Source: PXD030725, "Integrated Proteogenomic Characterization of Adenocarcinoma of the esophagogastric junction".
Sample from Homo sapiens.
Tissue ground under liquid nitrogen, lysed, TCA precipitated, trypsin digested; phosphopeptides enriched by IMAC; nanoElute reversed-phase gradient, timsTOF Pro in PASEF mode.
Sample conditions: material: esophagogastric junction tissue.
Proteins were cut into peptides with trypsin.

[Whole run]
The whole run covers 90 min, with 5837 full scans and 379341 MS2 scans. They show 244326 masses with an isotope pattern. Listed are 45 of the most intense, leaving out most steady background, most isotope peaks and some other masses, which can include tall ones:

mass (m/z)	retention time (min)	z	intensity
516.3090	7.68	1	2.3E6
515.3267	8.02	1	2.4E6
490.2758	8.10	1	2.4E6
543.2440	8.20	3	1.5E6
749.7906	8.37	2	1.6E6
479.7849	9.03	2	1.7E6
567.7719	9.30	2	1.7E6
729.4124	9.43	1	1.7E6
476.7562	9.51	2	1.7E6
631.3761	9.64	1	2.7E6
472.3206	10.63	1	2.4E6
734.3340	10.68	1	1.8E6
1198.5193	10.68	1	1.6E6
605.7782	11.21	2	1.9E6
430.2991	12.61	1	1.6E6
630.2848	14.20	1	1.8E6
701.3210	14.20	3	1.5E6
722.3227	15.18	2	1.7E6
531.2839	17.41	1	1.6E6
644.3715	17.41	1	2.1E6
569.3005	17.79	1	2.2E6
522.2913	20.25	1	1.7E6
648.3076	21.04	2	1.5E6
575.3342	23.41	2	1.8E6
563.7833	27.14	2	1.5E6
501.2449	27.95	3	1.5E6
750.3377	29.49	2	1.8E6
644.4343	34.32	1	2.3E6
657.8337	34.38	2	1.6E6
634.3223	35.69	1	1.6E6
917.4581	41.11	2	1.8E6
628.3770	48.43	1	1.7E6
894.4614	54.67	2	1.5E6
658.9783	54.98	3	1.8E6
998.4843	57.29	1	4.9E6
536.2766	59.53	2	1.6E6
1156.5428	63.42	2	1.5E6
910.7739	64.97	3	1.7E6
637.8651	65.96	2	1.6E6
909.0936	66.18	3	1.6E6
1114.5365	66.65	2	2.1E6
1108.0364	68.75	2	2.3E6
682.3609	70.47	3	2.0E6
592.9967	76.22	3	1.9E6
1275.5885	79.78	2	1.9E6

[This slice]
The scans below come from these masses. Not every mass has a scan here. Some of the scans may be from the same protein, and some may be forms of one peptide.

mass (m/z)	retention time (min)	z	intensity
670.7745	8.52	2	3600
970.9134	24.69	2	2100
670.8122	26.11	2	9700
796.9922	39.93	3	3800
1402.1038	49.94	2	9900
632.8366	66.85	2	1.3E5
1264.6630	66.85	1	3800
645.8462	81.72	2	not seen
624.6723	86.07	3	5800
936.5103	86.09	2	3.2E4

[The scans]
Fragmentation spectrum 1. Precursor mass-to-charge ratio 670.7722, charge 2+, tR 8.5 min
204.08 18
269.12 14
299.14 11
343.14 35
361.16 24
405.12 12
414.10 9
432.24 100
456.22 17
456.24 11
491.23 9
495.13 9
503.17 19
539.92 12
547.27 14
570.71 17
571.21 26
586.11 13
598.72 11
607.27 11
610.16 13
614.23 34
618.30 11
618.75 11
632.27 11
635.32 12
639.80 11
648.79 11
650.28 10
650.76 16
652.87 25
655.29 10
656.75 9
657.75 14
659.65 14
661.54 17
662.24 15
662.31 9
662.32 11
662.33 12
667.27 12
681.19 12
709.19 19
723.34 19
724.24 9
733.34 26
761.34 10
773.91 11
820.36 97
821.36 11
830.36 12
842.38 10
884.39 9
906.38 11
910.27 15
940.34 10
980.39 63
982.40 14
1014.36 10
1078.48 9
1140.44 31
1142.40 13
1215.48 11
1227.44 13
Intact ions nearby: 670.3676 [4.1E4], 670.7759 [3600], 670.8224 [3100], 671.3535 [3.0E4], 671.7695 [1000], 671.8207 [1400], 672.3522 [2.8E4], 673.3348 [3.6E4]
Candidates, best first:
  LSC(cam)C(cam)SDADPSTK (confidence 99%)
Source protein: Lactoylglutathione lyase (GLO1, Q04760)
Ion assignments:
204.08 18 unassigned
269.12 14 unassigned
299.14 11 unassigned
343.14 35 b3-H2O
361.16 24 b3
405.12 12 unassigned
414.10 9 unassigned
432.24 100 y4
456.22 17 unassigned
456.24 11 unassigned
491.23 9 unassigned
495.13 9 internal SC(cam)C(cam)S
503.17 19 b4-H2O
539.92 12 unassigned
547.27 14 y5
570.71 17 y10++
571.21 26 unassigned
586.11 13 unassigned
598.72 11 unassigned
607.27 11 unassigned
610.16 13 unassigned
614.23 34 y11++
618.30 11 y6
618.75 11 unassigned
632.27 11 unassigned
635.32 12 unassigned
639.80 11 unassigned
648.79 11 unassigned
650.28 10 unassigned
650.76 16 unassigned
652.87 25 unassigned
655.29 10 unassigned
656.75 9 unassigned
657.75 14 unassigned
659.65 14 unassigned
661.54 17 unassigned
662.24 15 unassigned
662.31 9 unassigned
662.32 11 unassigned
662.33 12 unassigned
667.27 12 unassigned
681.19 12 unassigned
709.19 19 unassigned
723.34 19 unassigned
724.24 9 unassigned
733.34 26 y7
761.34 10 unassigned
773.91 11 unassigned
820.36 97 y8
821.36 11 unassigned
830.36 12 unassigned
842.38 10 unassigned
884.39 9 unassigned
906.38 11 unassigned
910.27 15 unassigned
940.34 10 unassigned
980.39 63 y9
982.40 14 unassigned
1014.36 10 unassigned
1078.48 9 unassigned
1140.44 31 y10
1142.40 13 unassigned
1215.48 11 unassigned
1227.44 13 y11

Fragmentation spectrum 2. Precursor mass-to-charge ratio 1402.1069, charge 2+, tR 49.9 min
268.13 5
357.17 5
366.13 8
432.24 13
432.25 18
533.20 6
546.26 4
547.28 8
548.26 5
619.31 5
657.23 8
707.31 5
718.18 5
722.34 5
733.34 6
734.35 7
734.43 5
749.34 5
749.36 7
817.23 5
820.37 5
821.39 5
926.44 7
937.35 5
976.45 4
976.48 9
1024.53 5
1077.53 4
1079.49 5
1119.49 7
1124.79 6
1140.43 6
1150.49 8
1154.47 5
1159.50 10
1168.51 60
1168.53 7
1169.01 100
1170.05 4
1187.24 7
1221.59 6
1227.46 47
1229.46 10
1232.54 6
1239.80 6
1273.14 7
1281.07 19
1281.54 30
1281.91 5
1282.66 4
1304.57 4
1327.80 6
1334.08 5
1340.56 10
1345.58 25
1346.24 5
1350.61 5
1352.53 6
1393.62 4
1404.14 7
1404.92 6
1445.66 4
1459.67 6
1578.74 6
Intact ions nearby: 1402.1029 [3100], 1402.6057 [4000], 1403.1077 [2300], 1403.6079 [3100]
Compared with scan 1, this peptide measures about 1462.67 Da heavier. Shared peaks include that scan's y4, y5, y7, y8, y10 and y11. Shifted by that mass, divided by the ion's charge: scan 1's y11++ to 1345.58 (y26++ here).
Candidates, best first:
  (ac)-AEPQPPSGGLTDEAALSC(cam)C(cam)SDADPSTK (confidence 99%)
Source protein: Lactoylglutathione lyase (GLO1, Q04760)
Ion assignments:
268.13 5 unassigned
357.17 5 unassigned
366.13 8 unassigned
432.24 13 unassigned
432.25 18 y4
533.20 6 unassigned
546.26 4 unassigned
547.28 8 y5
548.26 5 unassigned
619.31 5 unassigned
657.23 8 unassigned
707.31 5 unassigned
718.18 5 unassigned
722.34 5 unassigned
733.34 6 y7
734.35 7 unassigned
734.43 5 unassigned
749.34 5 b7
749.36 7 unassigned
817.23 5 unassigned
820.37 5 y8
821.39 5 unassigned
926.44 7 unassigned
937.35 5 unassigned
976.45 4 unassigned
976.48 9 b10
1024.53 5 unassigned
1077.53 4 b11
1079.49 5 unassigned
1119.49 7 unassigned
1124.79 6 unassigned
1140.43 6 y10
1150.49 8 unassigned
1154.47 5 unassigned
1159.50 10 y23-H2O++
1168.51 60 y23++
1168.53 7 unassigned
1169.01 100 y23++ 13C
1170.05 4 unassigned
1187.24 7 unassigned
1221.59 6 unassigned
1227.46 47 y11
1229.46 10 unassigned
1232.54 6 y24++
1239.80 6 unassigned
1273.14 7 unassigned
1281.07 19 y25++
1281.54 30 unassigned
1281.91 5 unassigned
1282.66 4 unassigned
1304.57 4 b13-NH3
1327.80 6 unassigned
1334.08 5 unassigned
1340.56 10 y12
1345.58 25 y26++
1346.24 5 unassigned
1350.61 5 unassigned
1352.53 6 unassigned
1393.62 4 prec-NH3++
1404.14 7 unassigned
1404.92 6 unassigned
1445.66 4 b15-H2O
1459.67 6 unassigned
1578.74 6 unassigned

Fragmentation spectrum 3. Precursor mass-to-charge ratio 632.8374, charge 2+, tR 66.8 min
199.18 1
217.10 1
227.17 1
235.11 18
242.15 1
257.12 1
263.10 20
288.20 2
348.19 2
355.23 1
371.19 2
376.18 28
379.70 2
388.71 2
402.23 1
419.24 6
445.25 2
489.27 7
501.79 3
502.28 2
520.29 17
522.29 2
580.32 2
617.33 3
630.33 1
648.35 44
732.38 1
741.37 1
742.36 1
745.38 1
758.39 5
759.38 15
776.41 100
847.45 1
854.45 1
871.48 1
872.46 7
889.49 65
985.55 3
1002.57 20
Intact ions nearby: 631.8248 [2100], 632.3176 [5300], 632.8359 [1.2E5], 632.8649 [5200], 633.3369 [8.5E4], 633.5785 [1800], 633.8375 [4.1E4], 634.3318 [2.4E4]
Candidates, best first:
  DFLLQQTMLR (confidence 99%)
Source protein: Lactoylglutathione lyase (GLO1, Q04760)
Ion assignments:
199.18 1 internal LL-CO
217.10 1 unassigned
227.17 1 internal LL
235.11 18 a2
242.15 1 internal LQ
257.12 1 internal QQ
263.10 20 b2
288.20 2 y2
348.19 2 a3
355.23 1 internal LLQ
371.19 2 unassigned
376.18 28 b3
379.70 2 y6-H2O++
388.71 2 y6++
402.23 1 unassigned
419.24 6 y3
445.25 2 y7++
489.27 7 b4
501.79 3 y8++
502.28 2 unassigned
520.29 17 y4
522.29 2 unassigned
580.32 2 unassigned
617.33 3 b5
630.33 1 y5-H2O
648.35 44 y5
732.38 1 unassigned
741.37 1 unassigned
742.36 1 unassigned
745.38 1 b6
758.39 5 y6-H2O
759.38 15 y6-NH3
776.41 100 y6
847.45 1 unassigned
854.45 1 unassigned
871.48 1 y7-H2O
872.46 7 y7-NH3
889.49 65 y7
985.55 3 y8-NH3
1002.57 20 y8

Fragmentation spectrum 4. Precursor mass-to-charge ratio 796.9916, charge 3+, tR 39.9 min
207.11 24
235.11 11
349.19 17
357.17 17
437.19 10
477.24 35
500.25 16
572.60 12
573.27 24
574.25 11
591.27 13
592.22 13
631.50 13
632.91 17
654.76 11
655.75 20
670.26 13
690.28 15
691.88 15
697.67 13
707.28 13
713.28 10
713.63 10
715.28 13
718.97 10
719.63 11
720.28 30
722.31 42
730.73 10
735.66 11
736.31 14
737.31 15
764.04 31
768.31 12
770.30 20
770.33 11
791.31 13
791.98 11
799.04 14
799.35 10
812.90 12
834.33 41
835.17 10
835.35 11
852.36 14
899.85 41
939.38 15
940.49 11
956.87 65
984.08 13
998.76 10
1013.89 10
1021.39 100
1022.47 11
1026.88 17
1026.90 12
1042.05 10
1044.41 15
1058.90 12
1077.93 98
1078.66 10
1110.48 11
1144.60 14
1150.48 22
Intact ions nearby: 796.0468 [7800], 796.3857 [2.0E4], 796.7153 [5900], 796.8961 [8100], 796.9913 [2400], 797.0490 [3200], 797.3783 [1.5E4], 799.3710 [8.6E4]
Candidates, best first:
  SFLENMEVEC(cam)NYHC(cam)YHEK (confidence 99%)
Source protein: Cytochrome c oxidase assembly factor 7 (COA7, Q96BR5)
Ion assignments:
207.11 24 y3++
235.11 11 b2
349.19 17 unassigned
357.17 17 internal LEN
437.19 10 y6++
477.24 35 b4
500.25 16 unassigned
572.60 12 unassigned
573.27 24 b5-H2O
574.25 11 b5-NH3
591.27 13 b5
592.22 13 unassigned
631.50 13 unassigned
632.91 17 unassigned
654.76 11 unassigned
655.75 20 y9++
670.26 13 unassigned
690.28 15 unassigned
691.88 15 unassigned
697.67 13 unassigned
707.28 13 unassigned
713.28 10 unassigned
713.63 10 unassigned
715.28 13 unassigned
718.97 10 unassigned
719.63 11 unassigned
720.28 30 y10++
722.31 42 b6
730.73 10 unassigned
735.66 11 unassigned
736.31 14 y5
737.31 15 unassigned
764.04 31 unassigned
768.31 12 unassigned
770.30 20 unassigned
770.33 11 unassigned
791.31 13 prec-NH3+++
791.98 11 unassigned
799.04 14 unassigned
799.35 10 unassigned
812.90 12 unassigned
834.33 41 y12++
835.17 10 unassigned
835.35 11 unassigned
852.36 14 unassigned
899.85 41 y13++
939.38 15 unassigned
940.49 11 unassigned
956.87 65 y14++
984.08 13 unassigned
998.76 10 unassigned
1013.89 10 unassigned
1021.39 100 y15++
1022.47 11 unassigned
1026.88 17 unassigned
1026.90 12 unassigned
1042.05 10 unassigned
1044.41 15 unassigned
1058.90 12 unassigned
1077.93 98 y16++
1078.66 10 unassigned
1110.48 11 unassigned
1144.60 14 unassigned
1150.48 22 y8

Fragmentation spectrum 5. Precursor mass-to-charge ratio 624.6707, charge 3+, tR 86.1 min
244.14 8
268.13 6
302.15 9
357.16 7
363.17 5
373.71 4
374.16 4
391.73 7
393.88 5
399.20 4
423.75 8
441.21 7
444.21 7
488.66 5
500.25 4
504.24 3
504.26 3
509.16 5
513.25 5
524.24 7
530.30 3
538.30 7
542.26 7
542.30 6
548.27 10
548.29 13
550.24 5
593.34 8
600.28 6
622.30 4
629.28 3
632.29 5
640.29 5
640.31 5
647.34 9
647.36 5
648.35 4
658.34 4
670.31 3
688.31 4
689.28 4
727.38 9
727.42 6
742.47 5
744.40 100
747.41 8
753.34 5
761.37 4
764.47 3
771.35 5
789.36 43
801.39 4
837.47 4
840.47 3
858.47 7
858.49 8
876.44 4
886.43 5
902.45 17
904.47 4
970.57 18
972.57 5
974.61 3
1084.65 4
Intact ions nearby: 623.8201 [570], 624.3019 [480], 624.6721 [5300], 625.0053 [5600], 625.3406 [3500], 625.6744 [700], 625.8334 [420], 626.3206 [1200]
Candidates, best first:
  ITMSAPGMILLPVIMER (confidence 90%)
Source protein: Sideroflexin-2 (SFXN2, Q96NB2)
Ion assignments:
244.14 8 unassigned
268.13 6 unassigned
302.15 9 unassigned
357.16 7 unassigned
363.17 5 unassigned
373.71 4 unassigned
374.16 4 unassigned
391.73 7 unassigned
393.88 5 unassigned
399.20 4 unassigned
423.75 8 unassigned
441.21 7 unassigned
444.21 7 unassigned
488.66 5 unassigned
500.25 4 unassigned
504.24 3 unassigned
504.26 3 b5
509.16 5 unassigned
513.25 5 unassigned
524.24 7 unassigned
530.30 3 unassigned
538.30 7 unassigned
542.26 7 unassigned
542.30 6 unassigned
548.27 10 unassigned
548.29 13 y4
550.24 5 unassigned
593.34 8 unassigned
600.28 6 unassigned
622.30 4 unassigned
629.28 3 unassigned
632.29 5 unassigned
640.29 5 unassigned
640.31 5 b7-H2O
647.34 9 unassigned
647.36 5 y5
648.35 4 unassigned
658.34 4 b7
670.31 3 unassigned
688.31 4 unassigned
689.28 4 unassigned
727.38 9 y6-NH3
727.42 6 unassigned
742.47 5 unassigned
744.40 100 y6
747.41 8 unassigned
753.34 5 unassigned
761.37 4 unassigned
764.47 3 unassigned
771.35 5 b8-H2O
789.36 43 b8
801.39 4 unassigned
837.47 4 unassigned
840.47 3 y7-NH3
858.47 7 unassigned
858.49 8 unassigned
876.44 4 unassigned
886.43 5 unassigned
902.45 17 b9
904.47 4 unassigned
970.57 18 y8
972.57 5 unassigned
974.61 3 unassigned
1084.65 4 unassigned

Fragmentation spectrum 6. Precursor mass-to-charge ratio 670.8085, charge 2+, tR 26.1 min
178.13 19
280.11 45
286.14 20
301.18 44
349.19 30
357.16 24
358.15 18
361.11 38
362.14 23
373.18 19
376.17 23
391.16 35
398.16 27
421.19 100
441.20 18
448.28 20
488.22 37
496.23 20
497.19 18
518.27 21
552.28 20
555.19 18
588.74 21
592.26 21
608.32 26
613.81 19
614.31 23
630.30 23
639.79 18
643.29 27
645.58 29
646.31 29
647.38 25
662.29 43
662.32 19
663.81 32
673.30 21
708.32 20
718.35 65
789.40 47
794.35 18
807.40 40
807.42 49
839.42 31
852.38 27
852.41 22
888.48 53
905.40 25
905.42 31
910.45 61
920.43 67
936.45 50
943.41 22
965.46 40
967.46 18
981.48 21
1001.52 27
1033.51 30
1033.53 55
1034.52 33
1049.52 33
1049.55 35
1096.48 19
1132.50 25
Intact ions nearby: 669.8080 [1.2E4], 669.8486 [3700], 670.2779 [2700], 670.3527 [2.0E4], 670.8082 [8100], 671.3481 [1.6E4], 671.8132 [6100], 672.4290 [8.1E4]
Candidates, best first:
  C(cam)FLMAC(cam)EKPGK (confidence 98%)
Source protein: Cytochrome c oxidase assembly factor 7 (COA7, Q96BR5)
Ion assignments:
178.13 19 unassigned
280.11 45 a2
286.14 20 unassigned
301.18 44 y3
349.19 30 unassigned
357.16 24 unassigned
358.15 18 unassigned
361.11 38 internal AC(cam)E
362.14 23 unassigned
373.18 19 unassigned
376.17 23 unassigned
391.16 35 unassigned
398.16 27 unassigned
421.19 100 b3
441.20 18 unassigned
448.28 20 unassigned
488.22 37 unassigned
496.23 20 unassigned
497.19 18 unassigned
518.27 21 unassigned
552.28 20 unassigned
555.19 18 unassigned
588.74 21 b10-H2O++
592.26 21 unassigned
608.32 26 unassigned
613.81 19 unassigned
614.31 23 unassigned
630.30 23 unassigned
639.79 18 unassigned
643.29 27 unassigned
645.58 29 unassigned
646.31 29 unassigned
647.38 25 unassigned
662.29 43 prec-NH3++
662.32 19 unassigned
663.81 32 unassigned
673.30 21 unassigned
708.32 20 unassigned
718.35 65 y6
789.40 47 y7
794.35 18 unassigned
807.40 40 unassigned
807.42 49 unassigned
839.42 31 unassigned
852.38 27 unassigned
852.41 22 unassigned
888.48 53 unassigned
905.40 25 unassigned
905.42 31 unassigned
910.45 61 unassigned
920.43 67 y8
936.45 50 unassigned
943.41 22 unassigned
965.46 40 unassigned
967.46 18 unassigned
981.48 21 unassigned
1001.52 27 unassigned
1033.51 30 y9
1033.53 55 unassigned
1034.52 33 unassigned
1049.52 33 unassigned
1049.55 35 unassigned
1096.48 19 unassigned
1132.50 25 unassigned

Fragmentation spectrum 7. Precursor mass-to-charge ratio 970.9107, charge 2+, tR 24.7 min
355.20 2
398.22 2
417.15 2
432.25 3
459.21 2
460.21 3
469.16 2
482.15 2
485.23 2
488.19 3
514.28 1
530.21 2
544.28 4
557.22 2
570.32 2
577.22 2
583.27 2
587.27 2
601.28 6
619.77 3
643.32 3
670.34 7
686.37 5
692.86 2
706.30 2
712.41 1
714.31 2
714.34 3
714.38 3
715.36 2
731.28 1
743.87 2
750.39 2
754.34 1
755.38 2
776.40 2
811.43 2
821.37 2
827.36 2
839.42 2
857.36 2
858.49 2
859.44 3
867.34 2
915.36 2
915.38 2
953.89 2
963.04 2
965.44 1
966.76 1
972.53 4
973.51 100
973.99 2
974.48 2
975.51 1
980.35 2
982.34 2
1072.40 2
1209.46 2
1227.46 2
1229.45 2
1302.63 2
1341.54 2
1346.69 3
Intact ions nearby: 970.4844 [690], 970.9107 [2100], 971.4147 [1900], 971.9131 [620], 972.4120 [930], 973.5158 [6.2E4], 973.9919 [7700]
Candidates, best first:
  LTDEAALSC(cam)C(cam)SDADPSTK (confidence 65%)
  something unlisted (confidence 35%)
Source protein: Lactoylglutathione lyase (GLO1, Q04760), if the peptide is right
Ion assignments:
355.20 2 unassigned
398.22 2 unassigned
417.15 2 unassigned
432.25 3 y4
459.21 2 b4
460.21 3 unassigned
469.16 2 unassigned
482.15 2 unassigned
485.23 2 unassigned
488.19 3 unassigned
514.28 1 unassigned
530.21 2 unassigned
544.28 4 unassigned
557.22 2 unassigned
570.32 2 unassigned
577.22 2 unassigned
583.27 2 b6-H2O
587.27 2 unassigned
601.28 6 b6
619.77 3 unassigned
643.32 3 unassigned
670.34 7 unassigned
686.37 5 unassigned
692.86 2 unassigned
706.30 2 y13++
712.41 1 unassigned
714.31 2 unassigned
714.34 3 unassigned
714.38 3 b7
715.36 2 unassigned
731.28 1 unassigned
743.87 2 unassigned
750.39 2 unassigned
754.34 1 unassigned
755.38 2 unassigned
776.40 2 unassigned
811.43 2 unassigned
821.37 2 unassigned
827.36 2 unassigned
839.42 2 unassigned
857.36 2 unassigned
858.49 2 unassigned
859.44 3 unassigned
867.34 2 unassigned
915.36 2 unassigned
915.38 2 unassigned
953.89 2 unassigned
963.04 2 unassigned
965.44 1 unassigned
966.76 1 unassigned
972.53 4 unassigned
973.51 100 unassigned
973.99 2 unassigned
974.48 2 unassigned
975.51 1 unassigned
980.35 2 unassigned
982.34 2 unassigned
1072.40 2 unassigned
1209.46 2 y11-H2O
1227.46 2 y11
1229.45 2 unassigned
1302.63 2 unassigned
1341.54 2 unassigned
1346.69 3 unassigned

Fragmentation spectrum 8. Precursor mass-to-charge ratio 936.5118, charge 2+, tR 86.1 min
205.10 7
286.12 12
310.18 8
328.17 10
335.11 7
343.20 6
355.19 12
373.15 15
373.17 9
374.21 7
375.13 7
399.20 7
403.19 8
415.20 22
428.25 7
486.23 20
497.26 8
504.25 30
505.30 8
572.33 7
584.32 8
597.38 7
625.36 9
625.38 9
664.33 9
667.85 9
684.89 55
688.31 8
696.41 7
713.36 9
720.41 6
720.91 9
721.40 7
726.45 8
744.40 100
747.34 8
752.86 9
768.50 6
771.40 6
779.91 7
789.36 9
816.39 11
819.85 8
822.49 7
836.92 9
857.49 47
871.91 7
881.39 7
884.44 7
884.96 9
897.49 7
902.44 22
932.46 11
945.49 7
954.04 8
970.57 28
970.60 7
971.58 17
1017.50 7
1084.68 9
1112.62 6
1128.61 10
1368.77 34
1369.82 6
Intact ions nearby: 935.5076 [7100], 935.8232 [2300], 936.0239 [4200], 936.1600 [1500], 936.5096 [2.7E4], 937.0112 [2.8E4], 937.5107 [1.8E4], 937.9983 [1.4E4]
The same neutral mass as scan 5, in a different charge state and at about the same time. Shared peaks include that scan's b5, b8, b9, y6 and y8.
Candidates, best first:
  ITMSAPGMILLPVIMER (confidence 90%)
Source protein: Sideroflexin-2 (SFXN2, Q96NB2)
Ion assignments:
205.10 7 unassigned
286.12 12 internal PGM
310.18 8 unassigned
328.17 10 b3-H2O
335.11 7 unassigned
343.20 6 unassigned
355.19 12 unassigned
373.15 15 unassigned
373.17 9 unassigned
374.21 7 unassigned
375.13 7 unassigned
399.20 7 internal PGMI
403.19 8 unassigned
415.20 22 b4-H2O
428.25 7 unassigned
486.23 20 b5-H2O
497.26 8 unassigned
504.25 30 b5
505.30 8 unassigned
572.33 7 unassigned
584.32 8 unassigned
597.38 7 unassigned
625.36 9 unassigned
625.38 9 unassigned
664.33 9 unassigned
667.85 9 unassigned
684.89 55 y12++
688.31 8 unassigned
696.41 7 unassigned
713.36 9 unassigned
720.41 6 y13++
720.91 9 y13++ 13C
721.40 7 unassigned
726.45 8 unassigned
744.40 100 y6
747.34 8 unassigned
752.86 9 unassigned
768.50 6 unassigned
771.40 6 unassigned
779.91 7 unassigned
789.36 9 b8
816.39 11 unassigned
819.85 8 unassigned
822.49 7 unassigned
836.92 9 unassigned
857.49 47 y7
871.91 7 unassigned
881.39 7 unassigned
884.44 7 b9-H2O
884.96 9 unassigned
897.49 7 unassigned
902.44 22 b9
932.46 11 unassigned
945.49 7 unassigned
954.04 8 unassigned
970.57 28 y8
970.60 7 unassigned
971.58 17 unassigned
1017.50 7 unassigned
1084.68 9 unassigned
1112.62 6 unassigned
1128.61 10 b11
1368.77 34 y12
1369.82 6 unassigned

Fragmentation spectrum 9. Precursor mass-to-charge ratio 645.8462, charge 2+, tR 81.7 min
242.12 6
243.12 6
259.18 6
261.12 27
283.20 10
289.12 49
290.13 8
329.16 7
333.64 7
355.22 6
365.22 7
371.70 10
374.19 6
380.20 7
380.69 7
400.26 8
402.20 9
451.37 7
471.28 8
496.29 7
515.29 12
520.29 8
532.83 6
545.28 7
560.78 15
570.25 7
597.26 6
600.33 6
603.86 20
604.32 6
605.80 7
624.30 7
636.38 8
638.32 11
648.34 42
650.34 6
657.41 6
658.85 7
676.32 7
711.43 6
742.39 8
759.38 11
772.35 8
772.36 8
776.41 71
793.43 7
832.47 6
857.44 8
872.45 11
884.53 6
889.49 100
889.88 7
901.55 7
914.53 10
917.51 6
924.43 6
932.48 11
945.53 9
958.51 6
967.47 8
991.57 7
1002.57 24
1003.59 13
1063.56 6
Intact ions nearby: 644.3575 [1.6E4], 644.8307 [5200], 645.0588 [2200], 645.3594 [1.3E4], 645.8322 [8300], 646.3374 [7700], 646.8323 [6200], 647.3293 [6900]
Relative to scan 3, the neutral mass is about 26.02 Da heavier. The peaks in common include that scan's y4, y5, y6, y7 and y8. Moved by the same mass: that scan's b2 to 289.12, b3 to 402.20, b4 to 515.29.
Candidates, best first:
  (+26)-DFLLQQTMLR (confidence 80%)
  something unlisted (confidence 20%)
Source protein: Lactoylglutathione lyase (GLO1, Q04760), if the peptide is right
Ion assignments:
242.12 6 unassigned
243.12 6 unassigned
259.18 6 unassigned
261.12 27 a2
283.20 10 unassigned
289.12 49 b2
290.13 8 unassigned
329.16 7 unassigned
333.64 7 unassigned
355.22 6 unassigned
365.22 7 unassigned
371.70 10 unassigned
374.19 6 unassigned
380.20 7 unassigned
380.69 7 unassigned
400.26 8 unassigned
402.20 9 b3
451.37 7 unassigned
471.28 8 unassigned
496.29 7 unassigned
515.29 12 b4
520.29 8 y4
532.83 6 unassigned
545.28 7 unassigned
560.78 15 unassigned
570.25 7 unassigned
597.26 6 unassigned
600.33 6 unassigned
603.86 20 unassigned
604.32 6 unassigned
605.80 7 unassigned
624.30 7 unassigned
636.38 8 unassigned
638.32 11 unassigned
648.34 42 y5
650.34 6 unassigned
657.41 6 unassigned
658.85 7 unassigned
676.32 7 unassigned
711.43 6 unassigned
742.39 8 unassigned
759.38 11 y6-NH3
772.35 8 unassigned
772.36 8 unassigned
776.41 71 y6
793.43 7 unassigned
832.47 6 unassigned
857.44 8 unassigned
872.45 11 b7
884.53 6 unassigned
889.49 100 y7
889.88 7 unassigned
901.55 7 unassigned
914.53 10 unassigned
917.51 6 unassigned
924.43 6 unassigned
932.48 11 unassigned
945.53 9 unassigned
958.51 6 unassigned
967.47 8 unassigned
991.57 7 unassigned
1002.57 24 y8
1003.59 13 unassigned
1063.56 6 unassigned

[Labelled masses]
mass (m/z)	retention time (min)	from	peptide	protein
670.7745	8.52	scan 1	LSC(cam)C(cam)SDADPSTK	GLO1
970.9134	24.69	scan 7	LTDEAALSC(cam)C(cam)SDADPSTK (uncertain)	GLO1, if the peptide is right
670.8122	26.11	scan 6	C(cam)FLMAC(cam)EKPGK	COA7
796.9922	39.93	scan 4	SFLENMEVEC(cam)NYHC(cam)YHEK	COA7
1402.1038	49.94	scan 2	(ac)-AEPQPPSGGLTDEAALSC(cam)C(cam)SDADPSTK	GLO1
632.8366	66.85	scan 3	DFLLQQTMLR	GLO1
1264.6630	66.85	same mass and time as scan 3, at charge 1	DFLLQQTMLR	GLO1
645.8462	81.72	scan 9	(+26)-DFLLQQTMLR (uncertain)	GLO1, if the peptide is right
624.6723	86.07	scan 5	ITMSAPGMILLPVIMER	SFXN2
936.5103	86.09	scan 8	ITMSAPGMILLPVIMER	SFXN2

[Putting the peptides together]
- Scans 1, 2 and 3: 3 peptides of Lactoylglutathione lyase (GLO1, Q04760). These scans cover residues 2-38 of its 184 residues. Scans 7 and 9 may belong here too.
- Scans 4 and 6: 2 peptides of Cytochrome c oxidase assembly factor 7 (COA7, Q96BR5). These scans cover residues 15-32 and 95-105 of its 231 residues.